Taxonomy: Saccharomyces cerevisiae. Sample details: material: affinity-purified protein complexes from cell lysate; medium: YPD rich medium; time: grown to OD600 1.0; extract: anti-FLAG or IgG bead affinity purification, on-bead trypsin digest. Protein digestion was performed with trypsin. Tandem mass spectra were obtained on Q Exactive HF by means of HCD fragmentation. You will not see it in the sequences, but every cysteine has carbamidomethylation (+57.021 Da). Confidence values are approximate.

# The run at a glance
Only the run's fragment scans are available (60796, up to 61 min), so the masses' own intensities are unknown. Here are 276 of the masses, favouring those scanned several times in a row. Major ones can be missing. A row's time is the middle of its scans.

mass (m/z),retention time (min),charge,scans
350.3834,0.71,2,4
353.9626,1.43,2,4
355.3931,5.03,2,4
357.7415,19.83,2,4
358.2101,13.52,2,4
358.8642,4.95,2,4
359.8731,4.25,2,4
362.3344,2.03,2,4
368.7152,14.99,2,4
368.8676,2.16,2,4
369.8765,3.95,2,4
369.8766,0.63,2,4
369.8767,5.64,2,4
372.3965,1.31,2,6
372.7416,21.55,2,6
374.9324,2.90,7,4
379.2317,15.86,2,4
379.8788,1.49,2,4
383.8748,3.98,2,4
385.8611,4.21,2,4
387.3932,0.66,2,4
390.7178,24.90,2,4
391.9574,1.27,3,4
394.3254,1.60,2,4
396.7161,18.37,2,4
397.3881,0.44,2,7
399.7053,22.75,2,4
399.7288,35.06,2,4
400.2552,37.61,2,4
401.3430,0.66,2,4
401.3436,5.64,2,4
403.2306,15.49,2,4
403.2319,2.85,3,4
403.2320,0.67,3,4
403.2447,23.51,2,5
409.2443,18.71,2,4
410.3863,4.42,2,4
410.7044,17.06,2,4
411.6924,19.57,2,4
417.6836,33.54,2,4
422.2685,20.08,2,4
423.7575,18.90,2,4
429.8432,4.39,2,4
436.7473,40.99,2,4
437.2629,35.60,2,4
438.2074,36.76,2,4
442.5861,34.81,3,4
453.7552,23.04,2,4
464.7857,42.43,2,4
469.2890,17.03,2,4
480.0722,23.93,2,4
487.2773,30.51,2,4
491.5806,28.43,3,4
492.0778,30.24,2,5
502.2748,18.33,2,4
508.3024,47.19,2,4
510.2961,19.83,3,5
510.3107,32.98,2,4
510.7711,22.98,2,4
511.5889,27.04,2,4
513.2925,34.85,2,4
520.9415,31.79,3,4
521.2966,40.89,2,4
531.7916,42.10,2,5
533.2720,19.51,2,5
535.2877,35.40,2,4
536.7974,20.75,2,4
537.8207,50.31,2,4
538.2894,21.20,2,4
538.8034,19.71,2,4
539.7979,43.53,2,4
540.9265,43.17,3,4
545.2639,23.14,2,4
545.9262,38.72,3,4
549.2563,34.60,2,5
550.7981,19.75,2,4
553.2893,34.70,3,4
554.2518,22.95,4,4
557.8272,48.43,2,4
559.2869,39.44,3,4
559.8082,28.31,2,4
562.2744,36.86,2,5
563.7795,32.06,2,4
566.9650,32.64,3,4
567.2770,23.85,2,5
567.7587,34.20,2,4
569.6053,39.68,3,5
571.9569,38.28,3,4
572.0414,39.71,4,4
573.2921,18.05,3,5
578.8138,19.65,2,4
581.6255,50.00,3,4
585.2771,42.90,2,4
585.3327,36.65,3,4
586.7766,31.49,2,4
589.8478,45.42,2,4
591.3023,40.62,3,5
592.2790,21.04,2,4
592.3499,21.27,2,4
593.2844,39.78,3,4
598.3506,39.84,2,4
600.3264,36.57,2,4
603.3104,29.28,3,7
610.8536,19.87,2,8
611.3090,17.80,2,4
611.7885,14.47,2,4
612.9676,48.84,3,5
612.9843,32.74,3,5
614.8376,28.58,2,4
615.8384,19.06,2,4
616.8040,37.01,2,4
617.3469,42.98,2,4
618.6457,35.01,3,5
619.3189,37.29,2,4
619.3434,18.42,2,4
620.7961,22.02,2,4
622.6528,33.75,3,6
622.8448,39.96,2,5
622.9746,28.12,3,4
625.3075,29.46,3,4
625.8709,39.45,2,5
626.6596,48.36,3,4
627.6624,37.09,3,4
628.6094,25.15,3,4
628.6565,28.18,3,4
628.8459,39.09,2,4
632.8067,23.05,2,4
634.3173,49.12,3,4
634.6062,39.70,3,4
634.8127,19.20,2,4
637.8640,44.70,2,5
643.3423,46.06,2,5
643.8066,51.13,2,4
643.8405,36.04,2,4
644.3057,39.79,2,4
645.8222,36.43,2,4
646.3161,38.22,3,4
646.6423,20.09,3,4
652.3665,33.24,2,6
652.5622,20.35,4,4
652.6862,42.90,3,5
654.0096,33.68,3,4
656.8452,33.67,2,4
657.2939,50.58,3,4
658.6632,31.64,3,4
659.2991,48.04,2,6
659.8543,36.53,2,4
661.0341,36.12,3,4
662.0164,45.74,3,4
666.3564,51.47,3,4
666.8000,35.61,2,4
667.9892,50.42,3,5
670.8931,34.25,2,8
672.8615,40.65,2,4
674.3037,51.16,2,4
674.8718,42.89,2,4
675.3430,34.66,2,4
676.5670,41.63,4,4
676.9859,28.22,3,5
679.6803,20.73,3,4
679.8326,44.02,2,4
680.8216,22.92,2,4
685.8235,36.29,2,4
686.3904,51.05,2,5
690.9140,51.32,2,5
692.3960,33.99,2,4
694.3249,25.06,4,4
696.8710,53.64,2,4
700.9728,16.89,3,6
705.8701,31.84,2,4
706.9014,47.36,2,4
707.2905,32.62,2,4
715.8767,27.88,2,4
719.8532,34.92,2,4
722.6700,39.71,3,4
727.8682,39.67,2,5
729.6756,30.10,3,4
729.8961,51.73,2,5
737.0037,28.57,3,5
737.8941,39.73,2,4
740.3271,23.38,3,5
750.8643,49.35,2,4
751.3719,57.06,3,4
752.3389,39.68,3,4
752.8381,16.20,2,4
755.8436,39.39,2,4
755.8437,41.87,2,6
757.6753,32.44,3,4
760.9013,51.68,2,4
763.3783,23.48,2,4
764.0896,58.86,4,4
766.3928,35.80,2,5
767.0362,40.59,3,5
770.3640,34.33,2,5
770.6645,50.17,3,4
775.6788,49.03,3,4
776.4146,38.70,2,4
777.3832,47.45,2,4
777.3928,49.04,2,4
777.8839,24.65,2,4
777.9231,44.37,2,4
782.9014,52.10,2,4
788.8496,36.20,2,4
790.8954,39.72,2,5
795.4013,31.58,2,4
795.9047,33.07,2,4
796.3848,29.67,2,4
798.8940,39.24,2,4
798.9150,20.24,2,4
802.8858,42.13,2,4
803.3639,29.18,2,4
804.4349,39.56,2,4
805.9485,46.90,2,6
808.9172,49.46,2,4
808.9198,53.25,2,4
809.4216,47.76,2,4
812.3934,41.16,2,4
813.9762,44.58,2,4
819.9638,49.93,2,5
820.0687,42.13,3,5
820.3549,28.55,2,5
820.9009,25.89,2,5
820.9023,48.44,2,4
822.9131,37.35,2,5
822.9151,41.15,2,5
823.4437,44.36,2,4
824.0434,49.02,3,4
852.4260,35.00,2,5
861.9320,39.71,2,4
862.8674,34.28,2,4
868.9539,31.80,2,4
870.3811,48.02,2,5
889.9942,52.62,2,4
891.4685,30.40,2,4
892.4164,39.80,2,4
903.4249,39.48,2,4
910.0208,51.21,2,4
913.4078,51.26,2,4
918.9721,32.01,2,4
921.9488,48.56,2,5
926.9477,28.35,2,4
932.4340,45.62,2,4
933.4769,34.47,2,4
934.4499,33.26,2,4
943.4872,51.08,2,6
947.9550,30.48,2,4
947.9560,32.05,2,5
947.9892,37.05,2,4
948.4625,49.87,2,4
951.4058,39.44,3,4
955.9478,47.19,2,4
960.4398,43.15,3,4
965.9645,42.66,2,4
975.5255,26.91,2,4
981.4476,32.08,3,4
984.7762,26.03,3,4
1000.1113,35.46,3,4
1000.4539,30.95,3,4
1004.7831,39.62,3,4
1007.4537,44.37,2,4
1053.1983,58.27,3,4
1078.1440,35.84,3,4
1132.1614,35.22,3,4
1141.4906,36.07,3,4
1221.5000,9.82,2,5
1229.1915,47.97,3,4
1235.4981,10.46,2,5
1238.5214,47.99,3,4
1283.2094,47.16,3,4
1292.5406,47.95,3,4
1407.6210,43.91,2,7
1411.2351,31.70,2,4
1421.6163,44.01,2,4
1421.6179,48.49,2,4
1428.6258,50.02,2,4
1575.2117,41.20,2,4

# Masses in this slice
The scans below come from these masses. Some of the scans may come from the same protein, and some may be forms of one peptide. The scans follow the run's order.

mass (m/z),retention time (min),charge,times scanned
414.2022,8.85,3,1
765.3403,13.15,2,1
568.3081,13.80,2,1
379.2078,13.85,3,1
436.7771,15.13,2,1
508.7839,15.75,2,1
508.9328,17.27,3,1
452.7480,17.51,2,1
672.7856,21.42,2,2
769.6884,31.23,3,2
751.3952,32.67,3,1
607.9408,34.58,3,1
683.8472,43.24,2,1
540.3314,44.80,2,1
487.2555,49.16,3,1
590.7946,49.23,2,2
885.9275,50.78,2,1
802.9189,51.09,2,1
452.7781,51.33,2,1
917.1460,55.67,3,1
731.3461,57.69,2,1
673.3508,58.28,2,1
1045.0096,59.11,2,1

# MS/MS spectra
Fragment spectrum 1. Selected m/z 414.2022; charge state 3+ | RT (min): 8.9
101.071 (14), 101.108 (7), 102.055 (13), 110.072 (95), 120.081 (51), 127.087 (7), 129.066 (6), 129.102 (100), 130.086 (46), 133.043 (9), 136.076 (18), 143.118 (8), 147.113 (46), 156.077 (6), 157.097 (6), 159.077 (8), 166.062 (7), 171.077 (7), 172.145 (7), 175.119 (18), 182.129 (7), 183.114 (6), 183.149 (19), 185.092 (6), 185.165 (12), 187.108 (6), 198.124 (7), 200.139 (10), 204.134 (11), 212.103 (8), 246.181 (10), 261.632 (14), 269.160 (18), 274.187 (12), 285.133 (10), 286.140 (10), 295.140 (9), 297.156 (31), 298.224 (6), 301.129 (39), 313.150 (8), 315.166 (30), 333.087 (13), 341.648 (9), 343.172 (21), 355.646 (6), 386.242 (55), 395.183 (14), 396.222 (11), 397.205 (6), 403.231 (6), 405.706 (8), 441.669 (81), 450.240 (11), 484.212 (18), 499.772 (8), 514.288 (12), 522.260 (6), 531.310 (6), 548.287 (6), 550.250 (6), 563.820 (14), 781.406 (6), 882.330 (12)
Proposed peptide: HFQHCGDIVK
Estimated confidence: confident
Source protein: Nucleolar protein 13 (NOP13, P53883)
Assigned peaks:
- y1-H2O, 129.102
- H immonium, 110.072
- b7(2+), 441.669
- F immonium, 120.081
- y1, 147.113
- y1-NH3, 130.086
- Q immonium, 101.071
- b3-H2O, 395.183
- internal-CGD, 333.087
- y5-NH3, 514.288
- b7, 882.330
- internal-GDI, 286.140
- b2, 285.133
- y2, 246.181
- C(cam) immonium, 133.043
- K immonium, 101.108
- y5, 531.310
- b5(2+), 355.646
- b4, 550.250
- a4, 522.260

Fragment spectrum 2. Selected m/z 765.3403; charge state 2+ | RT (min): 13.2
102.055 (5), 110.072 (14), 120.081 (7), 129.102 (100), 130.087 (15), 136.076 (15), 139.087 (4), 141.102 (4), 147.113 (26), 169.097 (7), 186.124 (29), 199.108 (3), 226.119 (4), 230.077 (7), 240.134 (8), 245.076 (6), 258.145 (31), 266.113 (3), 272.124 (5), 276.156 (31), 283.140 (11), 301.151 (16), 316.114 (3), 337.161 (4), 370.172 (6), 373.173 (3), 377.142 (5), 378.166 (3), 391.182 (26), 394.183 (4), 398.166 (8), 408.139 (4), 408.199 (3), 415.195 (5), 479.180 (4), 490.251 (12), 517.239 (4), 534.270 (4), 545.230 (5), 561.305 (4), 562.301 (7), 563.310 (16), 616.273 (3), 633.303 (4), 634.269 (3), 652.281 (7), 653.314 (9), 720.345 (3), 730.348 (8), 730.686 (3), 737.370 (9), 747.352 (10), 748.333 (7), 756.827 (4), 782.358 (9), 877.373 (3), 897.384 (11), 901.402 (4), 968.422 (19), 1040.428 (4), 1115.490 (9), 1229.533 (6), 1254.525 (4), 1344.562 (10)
Proposed peptide: GKDNFADEYVDEK
Estimated confidence: confident
Source protein: Ribosomal RNA small subunit methyltransferase NEP1 (EMG1, Q06287)
Assigned peaks:
- y1-H2O, 129.102
- y2-H2O, 258.145
- y2, 276.156
- b2, 186.124
- y3, 391.182
- y1, 147.113
- y8, 968.422
- b3, 301.151
- y1-NH3, 130.087
- Y immonium, 136.076
- y4, 490.251
- b3-H2O, 283.140
- y7, 897.384
- y11, 1344.562
- y5, 653.314
- y6, 782.358
- y9, 1115.490
- b4-NH3, 398.166
- b7, 748.333
- F immonium, 120.081
- b2-NH3, 169.097
- internal-DN, 230.077
- internal-DE, 245.076
- y10, 1229.533
- b4, 415.195
- b5-NH3, 545.230
- E immonium, 102.055
- b9, 1040.428
- b11, 1254.525
- internal-DEY, 408.139
- precursor-NH3(2+), 756.827
- b6, 633.303
- internal-ADEY, 479.180
- internal-ADE, 316.114
- y3-H2O, 373.173
- internal-YVD, 378.166
- b8, 877.373
- b6-NH3, 616.273

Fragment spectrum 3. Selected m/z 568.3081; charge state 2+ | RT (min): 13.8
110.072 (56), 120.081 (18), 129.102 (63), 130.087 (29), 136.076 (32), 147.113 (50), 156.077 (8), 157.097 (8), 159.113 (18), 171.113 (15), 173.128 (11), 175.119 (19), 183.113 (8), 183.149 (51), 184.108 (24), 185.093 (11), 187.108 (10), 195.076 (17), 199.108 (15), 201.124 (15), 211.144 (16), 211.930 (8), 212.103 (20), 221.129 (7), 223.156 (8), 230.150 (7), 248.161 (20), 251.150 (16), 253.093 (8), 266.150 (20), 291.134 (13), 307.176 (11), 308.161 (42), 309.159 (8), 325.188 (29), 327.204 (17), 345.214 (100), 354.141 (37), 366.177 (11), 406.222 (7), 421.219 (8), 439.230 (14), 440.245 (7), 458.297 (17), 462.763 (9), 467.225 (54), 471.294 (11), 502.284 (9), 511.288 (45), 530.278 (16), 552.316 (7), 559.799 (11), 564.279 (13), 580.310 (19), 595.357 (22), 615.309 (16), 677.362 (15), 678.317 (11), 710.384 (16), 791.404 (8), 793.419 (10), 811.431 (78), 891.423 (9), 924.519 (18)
Proposed peptide: NPITDHLPTK
Estimated confidence: confident
Source protein: Ribosomal RNA small subunit methyltransferase NEP1 (EMG1, Q06287)
Assigned peaks:
- y3, 345.214
- y7, 811.431
- y1-H2O, 129.102
- H immonium, 110.072
- internal-ITDH, 467.225
- internal-PI-CO, 183.149
- y1, 147.113
- y9(2+), 511.288
- b3-NH3, 308.161
- internal-TDH, 354.141
- y1-NH3, 130.087
- b3, 325.188
- a2, 184.108
- y5, 595.357
- y2, 248.161
- b2, 212.103
- y8, 924.519
- y4, 458.297
- y3-H2O, 327.204
- b2-NH3, 195.076
- internal-PI, 211.144
- internal-HL, 251.150
- y6, 710.384
- internal-PITDHL, 677.362
- internal-PT-CO, 171.113
- internal-PT, 199.108
- internal-PITDH, 564.279
- b6, 678.317
- b3-H2O, 307.176
- precursor-NH3(2+), 559.799
- internal-DHL, 366.177
- y7-H2O, 793.419
- y9-H2O(2+), 502.284
- y8(2+), 462.763
- b7, 791.404
- internal-DH, 253.093
- internal-HL-CO, 223.156
- y7(2+), 406.222
- y2-H2O, 230.150

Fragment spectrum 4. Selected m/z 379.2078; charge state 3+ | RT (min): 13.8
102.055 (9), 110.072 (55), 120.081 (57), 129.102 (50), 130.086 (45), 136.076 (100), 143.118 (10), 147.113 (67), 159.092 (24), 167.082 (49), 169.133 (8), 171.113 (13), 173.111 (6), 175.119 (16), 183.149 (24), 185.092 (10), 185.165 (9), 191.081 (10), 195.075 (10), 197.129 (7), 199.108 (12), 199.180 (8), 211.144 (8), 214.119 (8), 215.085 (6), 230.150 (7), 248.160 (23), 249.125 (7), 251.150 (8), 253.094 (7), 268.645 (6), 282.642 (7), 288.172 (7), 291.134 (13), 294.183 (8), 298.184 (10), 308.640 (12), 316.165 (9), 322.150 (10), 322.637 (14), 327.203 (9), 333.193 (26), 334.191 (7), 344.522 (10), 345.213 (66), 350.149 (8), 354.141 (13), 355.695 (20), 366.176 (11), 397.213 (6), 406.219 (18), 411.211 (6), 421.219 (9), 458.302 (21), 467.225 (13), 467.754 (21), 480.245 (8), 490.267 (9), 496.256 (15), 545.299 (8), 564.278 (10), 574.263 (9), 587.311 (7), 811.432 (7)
Same neutral mass as scan 3, at another charge and at about the same time. Shared peaks include scan 3's y1, y2, y3, y4, y7 and y7(2+).
Proposed peptide: NPITDHLPTK
Estimated confidence: confident
Source protein: Ribosomal RNA small subunit methyltransferase NEP1 (EMG1, Q06287)
Assigned peaks:
- y1, 147.113
- y3, 345.213
- H immonium, 110.072
- y1-H2O, 129.102
- y1-NH3, 130.086
- y2, 248.160
- y4, 458.302
- y6(2+), 355.695
- y7(2+), 406.219
- internal-ITDH, 467.225
- internal-TDH, 354.141
- internal-DHL, 366.176
- y5(2+), 298.184
- internal-PITDH, 564.278
- b2-NH3, 195.075
- y3-H2O, 327.203
- y2-H2O, 230.150
- y7, 811.432
- y7-H2O(2+), 397.213
- y3(2+), 173.111

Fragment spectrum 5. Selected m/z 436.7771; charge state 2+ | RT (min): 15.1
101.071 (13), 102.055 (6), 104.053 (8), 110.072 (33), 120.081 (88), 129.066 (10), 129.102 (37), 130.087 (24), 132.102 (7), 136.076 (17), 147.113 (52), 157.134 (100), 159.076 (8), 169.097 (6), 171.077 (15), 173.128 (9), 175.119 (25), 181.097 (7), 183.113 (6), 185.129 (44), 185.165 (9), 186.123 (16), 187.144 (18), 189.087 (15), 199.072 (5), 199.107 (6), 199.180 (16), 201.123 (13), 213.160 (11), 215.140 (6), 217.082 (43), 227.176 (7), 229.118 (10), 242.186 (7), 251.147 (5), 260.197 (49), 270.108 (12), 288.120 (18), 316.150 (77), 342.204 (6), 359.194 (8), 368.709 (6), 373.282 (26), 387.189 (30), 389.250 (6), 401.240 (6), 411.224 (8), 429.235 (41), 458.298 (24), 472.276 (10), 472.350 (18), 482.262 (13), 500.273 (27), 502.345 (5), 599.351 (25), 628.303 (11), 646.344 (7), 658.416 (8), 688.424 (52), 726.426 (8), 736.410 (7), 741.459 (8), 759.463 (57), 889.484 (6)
Proposed peptide: TDVLLAIK
Estimated confidence: probable
Competing matches: TDVLALIK - unlikely
Two adjacent residues could be the other way round.
Source protein: Activator of C kinase protein 1 (ACK1, Q07622)
Assigned peaks for the first candidate:
- b3, 316.150
- y1, 147.113
- y2, 260.197
- b2, 217.082
- b4, 429.235
- y1-H2O, 129.102
- y1-NH3, 130.087
- a2, 189.087
- b4-H2O, 411.224
- y2-H2O, 242.186
- a4, 401.240
- b2-H2O, 199.072

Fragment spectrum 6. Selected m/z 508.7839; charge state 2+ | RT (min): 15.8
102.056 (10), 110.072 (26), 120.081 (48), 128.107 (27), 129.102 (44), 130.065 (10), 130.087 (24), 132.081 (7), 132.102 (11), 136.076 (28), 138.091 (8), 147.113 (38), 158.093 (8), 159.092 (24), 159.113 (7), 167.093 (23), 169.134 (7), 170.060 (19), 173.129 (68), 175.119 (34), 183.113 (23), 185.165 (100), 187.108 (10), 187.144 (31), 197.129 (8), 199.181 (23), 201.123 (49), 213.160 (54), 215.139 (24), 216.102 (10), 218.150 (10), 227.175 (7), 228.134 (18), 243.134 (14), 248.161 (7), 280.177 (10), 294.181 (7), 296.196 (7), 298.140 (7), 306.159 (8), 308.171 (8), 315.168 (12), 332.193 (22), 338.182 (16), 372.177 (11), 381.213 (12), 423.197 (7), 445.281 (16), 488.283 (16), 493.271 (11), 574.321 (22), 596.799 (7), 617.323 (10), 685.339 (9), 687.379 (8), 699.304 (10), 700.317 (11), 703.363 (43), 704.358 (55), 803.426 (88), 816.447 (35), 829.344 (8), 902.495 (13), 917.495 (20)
Proposed peptide: VTLEELNAK
Estimated confidence: confident
Source protein: Nucleolar protein 13 (NOP13, P53883)
Assigned peaks:
- a2, 173.129
- b2, 201.123
- y1-H2O, 129.102
- y6, 703.363
- y1, 147.113
- y7, 816.447
- y1-NH3, 130.087
- b2-H2O, 183.113
- y5, 574.321
- y3, 332.193
- y8, 917.495
- y4, 445.281
- y3-NH3, 315.168
- internal-LEE, 372.177
- y2, 218.150
- E immonium, 102.056
- b3-H2O, 296.196

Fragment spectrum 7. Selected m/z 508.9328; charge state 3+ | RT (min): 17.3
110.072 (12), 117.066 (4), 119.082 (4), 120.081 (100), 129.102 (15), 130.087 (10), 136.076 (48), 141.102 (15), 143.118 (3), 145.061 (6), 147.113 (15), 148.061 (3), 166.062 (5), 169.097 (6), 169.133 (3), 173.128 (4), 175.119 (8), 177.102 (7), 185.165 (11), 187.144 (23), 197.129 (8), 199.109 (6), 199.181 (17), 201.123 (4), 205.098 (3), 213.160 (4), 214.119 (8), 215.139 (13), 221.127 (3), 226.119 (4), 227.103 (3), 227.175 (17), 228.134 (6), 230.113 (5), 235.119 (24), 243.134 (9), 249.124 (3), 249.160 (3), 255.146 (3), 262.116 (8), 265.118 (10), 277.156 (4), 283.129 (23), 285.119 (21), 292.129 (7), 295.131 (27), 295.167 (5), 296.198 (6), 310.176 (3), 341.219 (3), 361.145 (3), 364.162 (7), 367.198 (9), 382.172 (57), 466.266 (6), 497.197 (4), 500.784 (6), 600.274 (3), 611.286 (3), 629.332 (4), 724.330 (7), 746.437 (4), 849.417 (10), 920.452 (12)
Proposed peptide: VLLNCDDHQGLLK
Estimated confidence: unlikely
Source protein: Ribosomal RNA small subunit methyltransferase NEP1 (EMG1, Q06287), if the peptide is right
Assigned peaks:
- y3(2+), 187.144
- y1-H2O, 129.102
- y1, 147.113
- H immonium, 110.072
- a2, 185.165
- y1-NH3, 130.087
- b2, 213.160
- y10(2+), 600.274

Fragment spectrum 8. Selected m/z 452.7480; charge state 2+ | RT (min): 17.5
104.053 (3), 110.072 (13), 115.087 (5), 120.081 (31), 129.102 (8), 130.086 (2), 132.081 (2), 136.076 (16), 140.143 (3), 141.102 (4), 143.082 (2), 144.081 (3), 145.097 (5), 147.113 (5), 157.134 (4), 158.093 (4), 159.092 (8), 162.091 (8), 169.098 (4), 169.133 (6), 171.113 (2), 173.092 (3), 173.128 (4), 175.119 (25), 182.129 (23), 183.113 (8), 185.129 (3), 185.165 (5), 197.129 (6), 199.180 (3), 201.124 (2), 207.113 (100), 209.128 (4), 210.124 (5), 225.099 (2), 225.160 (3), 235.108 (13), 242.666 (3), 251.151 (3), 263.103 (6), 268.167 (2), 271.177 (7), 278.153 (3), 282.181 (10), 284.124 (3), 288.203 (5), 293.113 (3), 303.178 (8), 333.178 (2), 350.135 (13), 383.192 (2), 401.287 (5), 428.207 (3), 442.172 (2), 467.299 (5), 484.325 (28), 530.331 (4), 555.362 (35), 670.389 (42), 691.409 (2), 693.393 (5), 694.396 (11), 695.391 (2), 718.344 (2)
Proposed peptide: SFDAPVIR
Estimated confidence: confident
Source protein: Ribosomal RNA small subunit methyltransferase NEP1 (EMG1, Q06287)
Assigned peaks:
- a2, 207.113
- y6, 670.389
- y5, 555.362
- F immonium, 120.081
- y4, 484.325
- y1, 175.119
- b2, 235.108
- b3, 350.135
- y2-NH3, 271.177
- internal-PV, 197.129
- internal-FD, 263.103
- internal-PV-CO, 169.133
- y4-NH3, 467.299
- y2, 288.203
- y1-NH3, 158.093
- internal-AP, 169.098
- internal-AP-CO, 141.102
- internal-DAP, 284.124
- y4(2+), 242.666
- internal-DAPV, 383.192
- internal-APV, 268.167

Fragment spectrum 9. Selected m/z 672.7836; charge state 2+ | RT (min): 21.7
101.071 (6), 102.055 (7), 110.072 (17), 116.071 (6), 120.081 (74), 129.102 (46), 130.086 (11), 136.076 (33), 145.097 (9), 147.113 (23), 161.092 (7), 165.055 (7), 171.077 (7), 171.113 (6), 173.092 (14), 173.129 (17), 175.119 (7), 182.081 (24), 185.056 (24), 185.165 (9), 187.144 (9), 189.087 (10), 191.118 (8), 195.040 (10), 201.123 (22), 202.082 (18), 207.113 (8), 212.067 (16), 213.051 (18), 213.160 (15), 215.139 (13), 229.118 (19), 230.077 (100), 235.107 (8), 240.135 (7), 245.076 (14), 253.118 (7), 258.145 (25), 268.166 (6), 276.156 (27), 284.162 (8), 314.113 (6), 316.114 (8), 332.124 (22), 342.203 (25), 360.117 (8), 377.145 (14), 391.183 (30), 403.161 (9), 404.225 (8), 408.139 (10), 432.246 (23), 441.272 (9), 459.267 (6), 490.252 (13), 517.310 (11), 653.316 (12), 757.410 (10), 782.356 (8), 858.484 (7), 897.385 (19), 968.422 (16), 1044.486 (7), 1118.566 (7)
Relative to scan 2, this peptide measures about 185.11 Da lighter. Shared peaks include scan 2's y1, y2, y3, y4, y5, y6, y7 and y8. Moved by the same mass: that scan's b4 to 230.077 (b2 here).
Proposed peptide: DNFADEYVDEK
Estimated confidence: confident
Source protein: Ribosomal RNA small subunit methyltransferase NEP1 (EMG1, Q06287)
Assigned peaks:
- b2, 230.077
- F immonium, 120.081
- y1-H2O, 129.102
- Y immonium, 136.076
- y3, 391.183
- y2, 276.156
- y2-H2O, 258.145
- y1, 147.113
- y7, 897.385
- b2-NH3, 213.051
- a2, 202.082
- y8, 968.422
- b2-H2O, 212.067
- internal-DE, 245.076
- b3, 377.145
- y4, 490.252
- y5, 653.316
- y1-NH3, 130.086
- internal-DEY, 408.139
- internal-ADE, 316.114
- y6, 782.356
- b3-NH3, 360.117
- E immonium, 102.055

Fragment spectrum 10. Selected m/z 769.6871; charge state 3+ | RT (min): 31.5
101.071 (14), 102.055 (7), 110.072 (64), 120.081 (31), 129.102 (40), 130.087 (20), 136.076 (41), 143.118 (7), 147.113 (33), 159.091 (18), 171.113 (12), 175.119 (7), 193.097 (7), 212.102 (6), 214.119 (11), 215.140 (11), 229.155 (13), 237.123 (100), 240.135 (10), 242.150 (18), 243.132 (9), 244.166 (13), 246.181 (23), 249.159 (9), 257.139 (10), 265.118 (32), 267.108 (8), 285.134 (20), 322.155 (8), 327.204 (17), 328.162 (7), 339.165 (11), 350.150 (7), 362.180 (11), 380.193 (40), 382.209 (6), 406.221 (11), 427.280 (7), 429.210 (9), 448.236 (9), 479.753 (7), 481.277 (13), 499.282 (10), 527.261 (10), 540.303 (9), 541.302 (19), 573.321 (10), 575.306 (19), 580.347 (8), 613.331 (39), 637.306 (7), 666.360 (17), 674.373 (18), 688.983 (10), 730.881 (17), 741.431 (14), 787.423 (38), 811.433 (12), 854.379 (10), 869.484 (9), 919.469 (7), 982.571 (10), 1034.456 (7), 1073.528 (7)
Proposed peptide: LEHFATGYDAEDFHVAEEVK
Estimated confidence: confident
Source protein: DNA-directed RNA polymerase I subunit RPA34 (RPA34, P47006)
Assigned peaks:
- H immonium, 110.072
- Y immonium, 136.076
- b3, 380.193
- y1-H2O, 129.102
- y1, 147.113
- F immonium, 120.081
- y2, 246.181
- y1-NH3, 130.087
- y5, 575.306
- y6, 674.373
- y2-NH3, 229.155
- y7, 811.433
- y7(2+), 406.221
- b3-H2O, 362.180
- a2, 215.140
- y18(3+), 688.983
- b4, 527.261
- b2, 243.132
- y9, 1073.528
- E immonium, 102.055
- y8(2+), 479.753
- b9, 1034.456
- y11(2+), 637.306

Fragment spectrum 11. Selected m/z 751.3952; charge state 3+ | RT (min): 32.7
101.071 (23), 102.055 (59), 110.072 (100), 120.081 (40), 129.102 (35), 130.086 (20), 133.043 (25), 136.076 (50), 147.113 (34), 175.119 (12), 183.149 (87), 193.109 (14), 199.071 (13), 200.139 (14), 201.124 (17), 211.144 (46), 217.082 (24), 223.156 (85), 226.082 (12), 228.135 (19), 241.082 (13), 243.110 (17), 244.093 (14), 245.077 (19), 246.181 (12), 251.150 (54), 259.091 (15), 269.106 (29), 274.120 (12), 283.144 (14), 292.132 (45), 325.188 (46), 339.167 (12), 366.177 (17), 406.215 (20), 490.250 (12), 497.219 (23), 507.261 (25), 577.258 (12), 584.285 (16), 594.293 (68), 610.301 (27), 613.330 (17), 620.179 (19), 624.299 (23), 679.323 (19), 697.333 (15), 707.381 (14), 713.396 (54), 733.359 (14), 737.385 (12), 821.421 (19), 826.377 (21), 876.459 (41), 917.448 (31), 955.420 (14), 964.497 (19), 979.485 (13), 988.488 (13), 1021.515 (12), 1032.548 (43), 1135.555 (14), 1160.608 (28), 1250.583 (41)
Proposed peptide: PINPSDINQLQGVYPSRPEK
Estimated confidence: confident
Source protein: Enoyl-[acyl-carrier-protein] reductase, mitochondrial (ETR1, P38071)
Assigned peaks:
- a2, 183.149
- E immonium, 102.055
- y6, 713.396
- Y immonium, 136.076
- b2, 211.144
- b3, 325.188
- y9, 1032.548
- y7, 876.459
- y1-H2O, 129.102
- y1, 147.113
- y10, 1160.608
- b6, 624.299
- Q immonium, 101.071
- y1-NH3, 130.086
- y17(2+), 964.497
- b9, 979.485
- y18(2+), 1021.515
- b7, 737.385

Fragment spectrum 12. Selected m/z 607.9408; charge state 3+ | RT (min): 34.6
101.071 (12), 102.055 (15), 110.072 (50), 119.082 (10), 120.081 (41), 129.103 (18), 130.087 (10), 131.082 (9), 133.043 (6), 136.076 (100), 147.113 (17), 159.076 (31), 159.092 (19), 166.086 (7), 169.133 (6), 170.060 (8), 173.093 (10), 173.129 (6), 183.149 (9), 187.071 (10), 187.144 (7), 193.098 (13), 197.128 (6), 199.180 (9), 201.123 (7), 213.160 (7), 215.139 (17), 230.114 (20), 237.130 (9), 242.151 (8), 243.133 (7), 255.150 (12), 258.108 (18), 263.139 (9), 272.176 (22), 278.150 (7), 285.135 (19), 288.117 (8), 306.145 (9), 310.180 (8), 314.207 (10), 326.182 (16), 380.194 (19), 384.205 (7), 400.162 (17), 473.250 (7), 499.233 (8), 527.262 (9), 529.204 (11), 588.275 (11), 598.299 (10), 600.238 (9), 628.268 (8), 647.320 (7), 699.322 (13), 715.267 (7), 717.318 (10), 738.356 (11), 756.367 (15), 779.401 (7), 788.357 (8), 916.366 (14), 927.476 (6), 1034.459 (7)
Against scan 10, the neutral mass is about 485.24 Da lighter. The peaks in common include that scan's b2, b3, b4 and b9. Moved by the same mass, divided by the ion's charge: scan 10's y8(2+) to 237.130 (y4(2+) here), y9 to 588.275 (y5 here).
Proposed peptide: LEHFATGYDAEDFHVA
Estimated confidence: confident
Source protein: DNA-directed RNA polymerase I subunit RPA34 (RPA34, P47006)
Assigned peaks:
- Y immonium, 136.076
- H immonium, 110.072
- F immonium, 120.081
- internal-TG, 159.076
- internal-ATG, 230.114
- internal-HF, 285.135
- b3, 380.194
- internal-DFH, 400.162
- a2, 215.139
- y3, 326.182
- E immonium, 102.055
- b7, 756.367
- internal-EDFH, 529.204
- b7-H2O, 738.356
- y5, 588.275
- internal-AT, 173.093
- b5, 598.299
- y6, 717.318
- internal-DA, 187.071
- b4, 527.262
- internal-TG-CO, 131.082
- y4(2+), 237.130
- y7, 788.357
- internal-DFHV, 499.233
- internal-FHV, 384.205
- y4, 473.250
- b9, 1034.459
- b2, 243.133

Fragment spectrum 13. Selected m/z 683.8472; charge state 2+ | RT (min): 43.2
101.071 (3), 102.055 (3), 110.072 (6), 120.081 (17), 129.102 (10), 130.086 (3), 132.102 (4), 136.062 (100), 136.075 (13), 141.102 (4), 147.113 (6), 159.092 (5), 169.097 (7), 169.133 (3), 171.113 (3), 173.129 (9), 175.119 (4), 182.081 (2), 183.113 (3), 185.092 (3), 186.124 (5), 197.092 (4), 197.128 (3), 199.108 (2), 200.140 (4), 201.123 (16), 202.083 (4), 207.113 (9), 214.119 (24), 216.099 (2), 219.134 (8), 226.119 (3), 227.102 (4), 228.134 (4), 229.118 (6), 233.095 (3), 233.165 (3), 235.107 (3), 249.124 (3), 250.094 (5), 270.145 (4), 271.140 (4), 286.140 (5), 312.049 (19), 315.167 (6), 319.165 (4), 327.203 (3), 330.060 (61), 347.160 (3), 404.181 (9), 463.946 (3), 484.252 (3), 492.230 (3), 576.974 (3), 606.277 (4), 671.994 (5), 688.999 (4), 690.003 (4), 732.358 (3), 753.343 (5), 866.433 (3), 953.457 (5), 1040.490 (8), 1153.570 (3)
Proposed peptide: VNLSSLFNSEEK
Estimated confidence: confident
Source protein: WD repeat-containing protein JIP5 (JIP5, Q06214)
Assigned peaks:
- b2, 214.119
- F immonium, 120.081
- y1-H2O, 129.102
- y9, 1040.490
- y1, 147.113
- y8, 953.457
- y6, 753.343
- a2, 186.124
- y5, 606.277
- b2-NH3, 197.092
- E immonium, 102.055
- y10, 1153.570
- y1-NH3, 130.086
- y4, 492.230
- b3, 327.203
- y7, 866.433

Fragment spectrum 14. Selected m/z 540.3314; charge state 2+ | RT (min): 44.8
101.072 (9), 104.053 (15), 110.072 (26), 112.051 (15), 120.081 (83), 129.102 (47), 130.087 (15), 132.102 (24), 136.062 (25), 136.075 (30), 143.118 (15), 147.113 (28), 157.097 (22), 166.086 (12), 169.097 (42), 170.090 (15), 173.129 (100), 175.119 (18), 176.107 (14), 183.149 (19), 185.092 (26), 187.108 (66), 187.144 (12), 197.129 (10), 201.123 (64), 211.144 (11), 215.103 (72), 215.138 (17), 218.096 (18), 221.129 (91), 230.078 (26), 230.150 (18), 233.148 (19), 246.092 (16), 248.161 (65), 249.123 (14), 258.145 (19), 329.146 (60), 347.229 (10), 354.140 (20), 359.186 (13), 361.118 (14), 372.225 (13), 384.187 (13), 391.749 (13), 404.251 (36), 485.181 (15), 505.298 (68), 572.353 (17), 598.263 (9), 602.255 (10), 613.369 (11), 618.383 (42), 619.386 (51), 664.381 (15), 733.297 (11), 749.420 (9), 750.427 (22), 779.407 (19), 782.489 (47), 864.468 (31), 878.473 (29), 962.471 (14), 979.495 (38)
Proposed peptide: SPLPIGINLR
Estimated confidence: likely
Source protein: Suppressor of yeast profilin deletion (SYP1, P25623), if the peptide is right
Assigned peaks:
- y7, 782.489
- b2, 185.092
- a2, 157.097
- y1, 175.119
- y5, 572.353
- y7(2+), 391.749

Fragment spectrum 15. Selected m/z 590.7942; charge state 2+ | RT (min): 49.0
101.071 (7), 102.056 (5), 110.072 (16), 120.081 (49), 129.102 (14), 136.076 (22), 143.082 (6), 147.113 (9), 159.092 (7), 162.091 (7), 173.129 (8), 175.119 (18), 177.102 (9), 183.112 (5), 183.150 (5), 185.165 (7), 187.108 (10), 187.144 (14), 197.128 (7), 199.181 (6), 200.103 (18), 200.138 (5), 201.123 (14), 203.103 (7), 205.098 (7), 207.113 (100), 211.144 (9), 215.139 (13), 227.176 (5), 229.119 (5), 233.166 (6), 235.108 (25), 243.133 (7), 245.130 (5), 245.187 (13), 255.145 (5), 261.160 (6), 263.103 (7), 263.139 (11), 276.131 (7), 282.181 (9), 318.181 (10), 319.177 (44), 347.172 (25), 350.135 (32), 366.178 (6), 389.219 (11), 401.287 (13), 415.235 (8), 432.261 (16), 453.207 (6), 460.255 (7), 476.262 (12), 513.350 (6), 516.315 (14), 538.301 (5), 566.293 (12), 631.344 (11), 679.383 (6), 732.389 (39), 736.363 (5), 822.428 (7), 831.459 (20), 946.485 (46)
Proposed peptide: SFDVTDDLLR
Estimated confidence: confident
Source protein: Nucleolar protein 13 (NOP13, P53883)
Assigned peaks:
- a2, 207.113
- F immonium, 120.081
- y8, 946.485
- y6, 732.389
- b3, 350.135
- b2, 235.108
- y7, 831.459
- y1, 175.119
- internal-VT, 201.123
- y4, 516.315
- y3, 401.287
- y5, 631.344
- internal-VT-CO, 173.129
- internal-FD, 263.103
- internal-LL-CO, 199.181
- internal-LL, 227.176
- internal-VT-H2O, 183.112
- internal-DL, 229.119

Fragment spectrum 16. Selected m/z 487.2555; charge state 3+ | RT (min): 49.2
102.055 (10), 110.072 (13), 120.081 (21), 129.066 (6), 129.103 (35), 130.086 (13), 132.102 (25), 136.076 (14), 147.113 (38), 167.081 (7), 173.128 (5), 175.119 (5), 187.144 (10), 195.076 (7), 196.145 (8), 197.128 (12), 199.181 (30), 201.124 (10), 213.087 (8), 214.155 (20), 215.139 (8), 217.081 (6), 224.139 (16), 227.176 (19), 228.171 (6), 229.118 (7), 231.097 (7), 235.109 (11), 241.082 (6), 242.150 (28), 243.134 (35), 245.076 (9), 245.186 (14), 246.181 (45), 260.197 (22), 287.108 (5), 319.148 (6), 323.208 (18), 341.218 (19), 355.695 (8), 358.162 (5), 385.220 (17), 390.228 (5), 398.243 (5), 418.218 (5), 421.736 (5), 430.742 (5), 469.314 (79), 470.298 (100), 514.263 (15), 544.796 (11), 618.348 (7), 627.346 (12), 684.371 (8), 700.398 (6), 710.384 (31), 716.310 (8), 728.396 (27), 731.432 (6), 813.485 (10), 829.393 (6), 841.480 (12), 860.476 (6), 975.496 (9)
Proposed peptide: EELLDELDKDLK
Estimated confidence: probable
Source protein: WD repeat-containing protein JIP5 (JIP5, Q06214)
Assigned peaks:
- y1, 147.113
- y1-H2O, 129.103
- y2, 260.197
- y1-NH3, 130.086
- y9(2+), 544.796
- a1, 102.055
- y8, 975.496
- a2, 231.097
- y5, 618.348
- y6, 731.432
- b2-H2O, 241.082
- y7, 860.476
- y7-H2O(2+), 421.736
- y7(2+), 430.742

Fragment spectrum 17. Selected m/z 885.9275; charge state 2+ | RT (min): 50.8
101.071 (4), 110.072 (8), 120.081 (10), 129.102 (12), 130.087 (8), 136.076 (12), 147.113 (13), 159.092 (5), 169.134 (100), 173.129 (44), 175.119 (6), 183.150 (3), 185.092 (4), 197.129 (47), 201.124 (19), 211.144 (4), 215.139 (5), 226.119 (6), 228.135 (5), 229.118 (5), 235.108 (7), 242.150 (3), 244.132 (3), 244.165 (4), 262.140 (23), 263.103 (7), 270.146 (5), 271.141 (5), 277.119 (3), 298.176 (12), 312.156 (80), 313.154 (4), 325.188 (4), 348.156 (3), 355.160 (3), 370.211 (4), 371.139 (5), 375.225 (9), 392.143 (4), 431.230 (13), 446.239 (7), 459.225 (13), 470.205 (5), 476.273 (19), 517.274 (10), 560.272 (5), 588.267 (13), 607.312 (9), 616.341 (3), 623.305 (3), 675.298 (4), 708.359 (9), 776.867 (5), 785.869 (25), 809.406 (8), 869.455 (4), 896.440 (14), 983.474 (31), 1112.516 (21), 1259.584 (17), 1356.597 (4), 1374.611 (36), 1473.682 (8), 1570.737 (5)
Proposed peptide: SLPVDFESSTTMTIDK
Estimated confidence: confident
Source protein: DNA-directed RNA polymerase I subunit RPA34 (RPA34, P47006)
Assigned peaks:
- internal-PV-CO, 169.134
- internal-PVD, 312.156
- internal-PV, 197.129
- a2, 173.129
- y12, 1374.611
- y9, 983.474
- y14(2+), 785.869
- y2, 262.140
- y10, 1112.516
- b2, 201.124
- y4, 476.273
- y11, 1259.584
- y8, 896.440
- y1, 147.113
- internal-PVDF, 459.225
- internal-PVDFE, 588.267
- b3, 298.176
- y1-H2O, 129.102
- F immonium, 120.081
- y3, 375.225
- y5, 607.312
- y6, 708.359
- y13, 1473.682
- y1-NH3, 130.087
- y7, 809.406
- internal-DF, 263.103
- internal-DF-CO, 235.108
- internal-ID, 229.118
- y14, 1570.737
- y14-H2O(2+), 776.867
- internal-TI, 215.139
- internal-LP, 211.144
- internal-PVDFES, 675.298
- y12-H2O, 1356.597
- internal-DFE, 392.143
- internal-FE, 277.119
- y2-H2O, 244.132
- internal-LP-CO, 183.150

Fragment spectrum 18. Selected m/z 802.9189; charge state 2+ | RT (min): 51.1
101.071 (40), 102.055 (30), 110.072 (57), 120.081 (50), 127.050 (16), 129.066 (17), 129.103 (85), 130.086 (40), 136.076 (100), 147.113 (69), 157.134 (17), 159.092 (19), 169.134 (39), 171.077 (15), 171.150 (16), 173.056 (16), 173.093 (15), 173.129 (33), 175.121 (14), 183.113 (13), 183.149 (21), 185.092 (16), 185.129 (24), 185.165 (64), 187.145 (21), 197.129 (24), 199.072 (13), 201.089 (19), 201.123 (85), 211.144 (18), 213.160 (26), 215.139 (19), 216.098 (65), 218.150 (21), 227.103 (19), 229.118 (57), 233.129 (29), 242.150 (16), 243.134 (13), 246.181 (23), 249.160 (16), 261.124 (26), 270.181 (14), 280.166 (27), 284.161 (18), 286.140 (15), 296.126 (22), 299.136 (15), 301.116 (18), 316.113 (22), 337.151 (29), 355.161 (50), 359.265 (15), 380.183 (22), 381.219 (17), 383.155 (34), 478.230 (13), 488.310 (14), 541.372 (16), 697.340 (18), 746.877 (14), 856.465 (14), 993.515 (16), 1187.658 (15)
Proposed peptide: TNTTTDEQLLELVK
Estimated confidence: probable
Source protein: Enoyl-[acyl-carrier-protein] reductase, mitochondrial (ETR1, P38071)
Assigned peaks:
- y1-H2O, 129.103
- y1, 147.113
- b2, 216.098
- Q immonium, 101.071
- y1-NH3, 130.086
- E immonium, 102.055
- y2, 246.181
- b3-H2O, 299.136
- y10, 1187.658
- y3, 359.265
- y4, 488.310
- b2-NH3, 199.072

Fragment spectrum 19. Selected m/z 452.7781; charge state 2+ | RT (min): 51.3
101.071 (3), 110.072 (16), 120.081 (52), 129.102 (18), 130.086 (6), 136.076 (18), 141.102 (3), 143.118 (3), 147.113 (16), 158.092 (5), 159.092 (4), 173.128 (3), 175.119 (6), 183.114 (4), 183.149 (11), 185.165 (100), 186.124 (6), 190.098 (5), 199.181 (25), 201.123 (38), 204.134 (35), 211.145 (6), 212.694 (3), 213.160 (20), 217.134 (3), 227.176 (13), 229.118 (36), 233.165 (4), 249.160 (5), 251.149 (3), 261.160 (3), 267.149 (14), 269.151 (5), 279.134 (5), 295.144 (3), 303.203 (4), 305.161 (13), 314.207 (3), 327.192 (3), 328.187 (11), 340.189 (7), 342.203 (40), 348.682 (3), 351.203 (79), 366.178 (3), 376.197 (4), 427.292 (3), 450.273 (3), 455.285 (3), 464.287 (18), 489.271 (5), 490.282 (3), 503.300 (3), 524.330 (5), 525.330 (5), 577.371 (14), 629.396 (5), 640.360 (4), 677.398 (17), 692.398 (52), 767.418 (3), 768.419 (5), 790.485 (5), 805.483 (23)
Proposed peptide: VLDLIFGK
Estimated confidence: confident
Source protein: U3 small nucleolar RNA-associated protein 8 (UTP8, P53276)
Assigned peaks:
- a2, 185.165
- y3, 351.203
- F immonium, 120.081
- y6, 692.398
- internal-LDL, 342.203
- internal-LD-CO, 201.123
- internal-LD, 229.118
- y2, 204.134
- internal-LI-CO, 199.181
- y7, 805.483
- b2, 213.160
- y4, 464.287
- y1-H2O, 129.102
- y1, 147.113
- y5, 577.371
- internal-LI, 227.176
- b3, 328.187
- y2-H2O, 186.124
- y1-NH3, 130.086
- internal-DLIF, 489.271
- internal-IF-CO, 233.165
- internal-IF, 261.160
- internal-LDLI, 455.285

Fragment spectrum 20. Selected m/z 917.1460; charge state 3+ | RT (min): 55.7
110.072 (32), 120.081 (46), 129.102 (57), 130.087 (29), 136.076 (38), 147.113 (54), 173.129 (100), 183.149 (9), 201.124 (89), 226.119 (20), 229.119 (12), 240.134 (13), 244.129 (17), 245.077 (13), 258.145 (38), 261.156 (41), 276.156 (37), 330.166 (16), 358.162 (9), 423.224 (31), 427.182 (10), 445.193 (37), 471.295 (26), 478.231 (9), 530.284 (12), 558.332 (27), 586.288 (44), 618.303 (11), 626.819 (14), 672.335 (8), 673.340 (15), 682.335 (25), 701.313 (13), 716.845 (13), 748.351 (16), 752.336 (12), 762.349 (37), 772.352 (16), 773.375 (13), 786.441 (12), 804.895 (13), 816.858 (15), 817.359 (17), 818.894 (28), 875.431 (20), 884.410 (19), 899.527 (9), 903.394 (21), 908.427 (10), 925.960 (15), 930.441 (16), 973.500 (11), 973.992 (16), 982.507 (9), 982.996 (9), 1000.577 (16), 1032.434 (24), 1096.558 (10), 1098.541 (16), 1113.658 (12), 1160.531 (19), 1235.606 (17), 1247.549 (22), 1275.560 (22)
Proposed peptide: DISEARPDITHQCLLTLLDSPINK
Estimated confidence: confident
Source protein: Ribosomal RNA small subunit methyltransferase NEP1 (EMG1, Q06287)
Assigned peaks:
- a2, 201.124
- y1-H2O, 129.102
- y1, 147.113
- y2, 261.156
- b4, 445.193
- b13(2+), 762.349
- H immonium, 110.072
- y1-NH3, 130.087
- b14(2+), 818.894
- y5, 558.332
- y4, 471.295
- b12(2+), 682.335
- b15(2+), 875.431
- b8, 884.410
- y2-NH3, 244.129
- b11, 1235.606
- b17-NH3(2+), 973.992
- internal-ISE, 330.166
- y9, 1000.577
- b10, 1098.541
- b16(2+), 925.960
- b2, 229.119
- y7, 786.441
- y10, 1113.658
- b11(2+), 618.303
- b17-H2O(2+), 973.500
- b4-H2O, 427.182
- b19(2+), 1096.558
- y8, 899.527
- b17(2+), 982.507
- b6, 672.335

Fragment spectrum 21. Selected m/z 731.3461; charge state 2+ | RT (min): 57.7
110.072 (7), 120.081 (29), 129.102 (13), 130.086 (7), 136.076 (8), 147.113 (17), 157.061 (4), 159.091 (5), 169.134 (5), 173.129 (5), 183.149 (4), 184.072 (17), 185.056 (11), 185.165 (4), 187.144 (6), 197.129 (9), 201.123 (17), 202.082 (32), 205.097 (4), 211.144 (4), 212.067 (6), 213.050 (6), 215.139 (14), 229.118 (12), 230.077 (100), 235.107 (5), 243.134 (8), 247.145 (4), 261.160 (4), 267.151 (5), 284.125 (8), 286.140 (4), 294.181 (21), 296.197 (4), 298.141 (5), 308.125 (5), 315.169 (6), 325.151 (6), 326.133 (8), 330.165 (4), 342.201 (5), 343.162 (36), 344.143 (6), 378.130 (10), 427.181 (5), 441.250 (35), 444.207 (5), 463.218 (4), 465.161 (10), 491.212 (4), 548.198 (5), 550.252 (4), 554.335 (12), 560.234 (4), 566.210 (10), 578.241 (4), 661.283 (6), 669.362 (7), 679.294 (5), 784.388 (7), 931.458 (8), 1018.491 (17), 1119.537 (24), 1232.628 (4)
Proposed peptide: NDITSFDDIFFK
Estimated confidence: confident
Source protein: U3 small nucleolar RNA-associated protein 8 (UTP8, P53276)
Assigned peaks:
- b2, 230.077
- b3, 343.162
- y3, 441.250
- a2, 202.082
- F immonium, 120.081
- y9, 1119.537
- y2, 294.181
- y1, 147.113
- y8, 1018.491
- internal-DI-CO, 201.123
- internal-IT, 215.139
- y1-H2O, 129.102
- internal-DI, 229.118
- y4, 554.335
- internal-SFDD, 465.161
- internal-FDD, 378.130
- internal-IT-H2O, 197.129
- y7, 931.458
- b3-NH3, 326.133
- y5, 669.362
- y6, 784.388
- y1-NH3, 130.086
- internal-DDI, 344.143
- b2-NH3, 213.050
- internal-IT-CO, 187.144
- b2-H2O, 212.067
- a3, 315.169
- b3-H2O, 325.151
- b6-NH3, 661.283
- internal-SF, 235.107
- b4, 444.207
- b4-NH3, 427.181
- y10, 1232.628
- internal-FDDI, 491.212
- internal-IF, 261.160
- internal-DIT, 330.165

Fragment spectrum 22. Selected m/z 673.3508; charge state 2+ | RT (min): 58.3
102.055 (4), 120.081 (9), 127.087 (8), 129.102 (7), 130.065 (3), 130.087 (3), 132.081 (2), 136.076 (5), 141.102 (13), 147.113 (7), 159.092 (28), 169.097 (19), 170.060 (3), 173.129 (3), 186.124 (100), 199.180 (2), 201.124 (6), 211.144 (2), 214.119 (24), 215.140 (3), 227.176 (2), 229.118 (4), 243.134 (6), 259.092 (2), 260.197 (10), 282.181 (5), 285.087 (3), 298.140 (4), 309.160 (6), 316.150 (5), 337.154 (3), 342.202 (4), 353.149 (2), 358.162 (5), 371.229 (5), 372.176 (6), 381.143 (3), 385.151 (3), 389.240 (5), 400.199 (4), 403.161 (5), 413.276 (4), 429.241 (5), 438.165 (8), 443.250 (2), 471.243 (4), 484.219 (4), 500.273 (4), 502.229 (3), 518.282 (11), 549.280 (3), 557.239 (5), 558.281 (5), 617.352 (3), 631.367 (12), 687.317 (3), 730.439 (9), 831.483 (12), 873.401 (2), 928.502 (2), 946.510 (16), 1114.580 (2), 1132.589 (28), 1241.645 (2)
Proposed peptide: NVWDTVIEELK
Estimated confidence: confident
Source protein: Suppressor of yeast profilin deletion (SYP1, P25623)
Assigned peaks:
- a2, 186.124
- W immonium, 159.092
- y9, 1132.589
- b2, 214.119
- y8, 946.510
- y5, 631.367
- y7, 831.483
- y4, 518.282
- y2, 260.197
- y6, 730.439
- y1, 147.113
- y1-H2O, 129.102
- internal-TV, 201.124
- internal-IE, 243.134
- internal-IEE, 372.176
- y3, 389.240
- y9-NH3(2+), 558.281
- y3-H2O, 371.229
- internal-DTV, 316.150
- internal-WDT, 403.161
- internal-VIE, 342.202
- b3, 400.199
- E immonium, 102.055
- internal-DTV-H2O, 298.140
- y4-H2O, 500.273
- internal-VIEE, 471.243
- y1-NH3, 130.087
- internal-WDT-H2O, 385.151
- internal-TV-CO, 173.129
- internal-VWDT, 502.229
- internal-IE-CO, 215.140
- internal-TVIE, 443.250
- internal-EE, 259.092
- y8-H2O, 928.502
- y9-H2O, 1114.580

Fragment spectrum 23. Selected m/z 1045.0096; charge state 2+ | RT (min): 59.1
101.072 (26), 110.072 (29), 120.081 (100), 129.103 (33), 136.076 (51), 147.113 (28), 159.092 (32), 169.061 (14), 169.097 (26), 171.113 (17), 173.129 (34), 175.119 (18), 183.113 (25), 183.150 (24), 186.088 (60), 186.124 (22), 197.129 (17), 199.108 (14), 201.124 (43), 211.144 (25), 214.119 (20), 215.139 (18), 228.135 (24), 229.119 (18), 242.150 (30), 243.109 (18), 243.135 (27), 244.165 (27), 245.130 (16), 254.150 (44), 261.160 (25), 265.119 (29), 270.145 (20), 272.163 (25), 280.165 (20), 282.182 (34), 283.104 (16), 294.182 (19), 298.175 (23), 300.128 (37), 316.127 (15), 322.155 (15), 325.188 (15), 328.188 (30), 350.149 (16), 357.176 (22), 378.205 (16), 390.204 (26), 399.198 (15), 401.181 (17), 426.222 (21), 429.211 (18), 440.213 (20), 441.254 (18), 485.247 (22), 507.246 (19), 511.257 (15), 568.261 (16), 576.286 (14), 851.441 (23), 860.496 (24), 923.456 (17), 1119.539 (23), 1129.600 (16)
Against scan 21, this peptide measures about 627.33 Da heavier. The peaks in common include that scan's y1, y2, y3 and y9.
Proposed peptide: LSALQDNDITSFDDIFFK
Estimated confidence: probable
Source protein: U3 small nucleolar RNA-associated protein 8 (UTP8, P53276)
Assigned peaks:
- F immonium, 120.081
- b3-H2O, 254.150
- b2, 201.124
- a2, 173.129
- y1-H2O, 129.103
- y1, 147.113
- a3, 244.165
- Q immonium, 101.072
- b2-H2O, 183.113
- b3, 272.163
- y9, 1119.539
- internal-LQD, 357.176
- y2, 294.182
- y3, 441.254

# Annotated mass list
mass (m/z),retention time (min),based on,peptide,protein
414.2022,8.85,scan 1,HFQHCGDIVK,NOP13
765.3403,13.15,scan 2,GKDNFADEYVDEK,EMG1
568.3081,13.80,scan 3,NPITDHLPTK,EMG1
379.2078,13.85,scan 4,NPITDHLPTK,EMG1
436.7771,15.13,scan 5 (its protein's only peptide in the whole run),TDVLLAIK,ACK1 (rests on one peptide)
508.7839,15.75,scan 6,VTLEELNAK,NOP13
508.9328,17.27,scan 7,VLLNCDDHQGLLK (only a guess),"EMG1, if the peptide is right"
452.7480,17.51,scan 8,SFDAPVIR,EMG1
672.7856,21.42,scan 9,DNFADEYVDEK,EMG1
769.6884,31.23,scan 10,LEHFATGYDAEDFHVAEEVK,RPA34
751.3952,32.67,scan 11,PINPSDINQLQGVYPSRPEK,ETR1
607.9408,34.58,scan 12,LEHFATGYDAEDFHVA,RPA34
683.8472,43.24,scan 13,VNLSSLFNSEEK,JIP5
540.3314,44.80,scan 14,SPLPIGINLR (uncertain),"SYP1, if the peptide is right"
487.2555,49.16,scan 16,EELLDELDKDLK,JIP5
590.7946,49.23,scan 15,SFDVTDDLLR,NOP13
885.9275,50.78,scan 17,SLPVDFESSTTMTIDK,RPA34
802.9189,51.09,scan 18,TNTTTDEQLLELVK,ETR1
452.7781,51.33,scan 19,VLDLIFGK,UTP8
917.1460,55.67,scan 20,DISEARPDITHQCLLTLLDSPINK,EMG1
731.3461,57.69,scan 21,NDITSFDDIFFK,UTP8
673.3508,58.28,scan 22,NVWDTVIEELK,SYP1
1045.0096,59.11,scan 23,LSALQDNDITSFDDIFFK,UTP8

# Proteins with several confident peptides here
- Scans 1, 6 and 15: 3 peptides of Nucleolar protein 13 (NOP13, P53883). These scans cover residues 61-69, 247-256 and 258-267 of its 403 residues.
- Scans 2, 3, 4, 8, 9 and 20: 5 peptides of Ribosomal RNA small subunit methyltransferase NEP1 (EMG1, Q06287). These scans cover residues 83-106, 165-174, 181-188 and 212-224 of its 252 residues. Scan 7 may belong here too.
- Scans 10, 12 and 17: 3 peptides of DNA-directed RNA polymerase I subunit RPA34 (RPA34, P47006). These scans cover residues 69-84 and 168-187 of its 233 residues.
- Scans 11 and 18: 2 peptides of Enoyl-[acyl-carrier-protein] reductase, mitochondrial (ETR1, P38071). These scans cover residues 60-79 and 351-364 of its 380 residues.
- Scans 13 and 16: 2 peptides of WD repeat-containing protein JIP5 (JIP5, Q06214). These scans cover residues 167-178 and 441-452 of its 492 residues.
- Scans 19, 21 and 23: 3 peptides of U3 small nucleolar RNA-associated protein 8 (UTP8, P53276). These scans cover residues 464-481 and 506-513 of its 713 residues.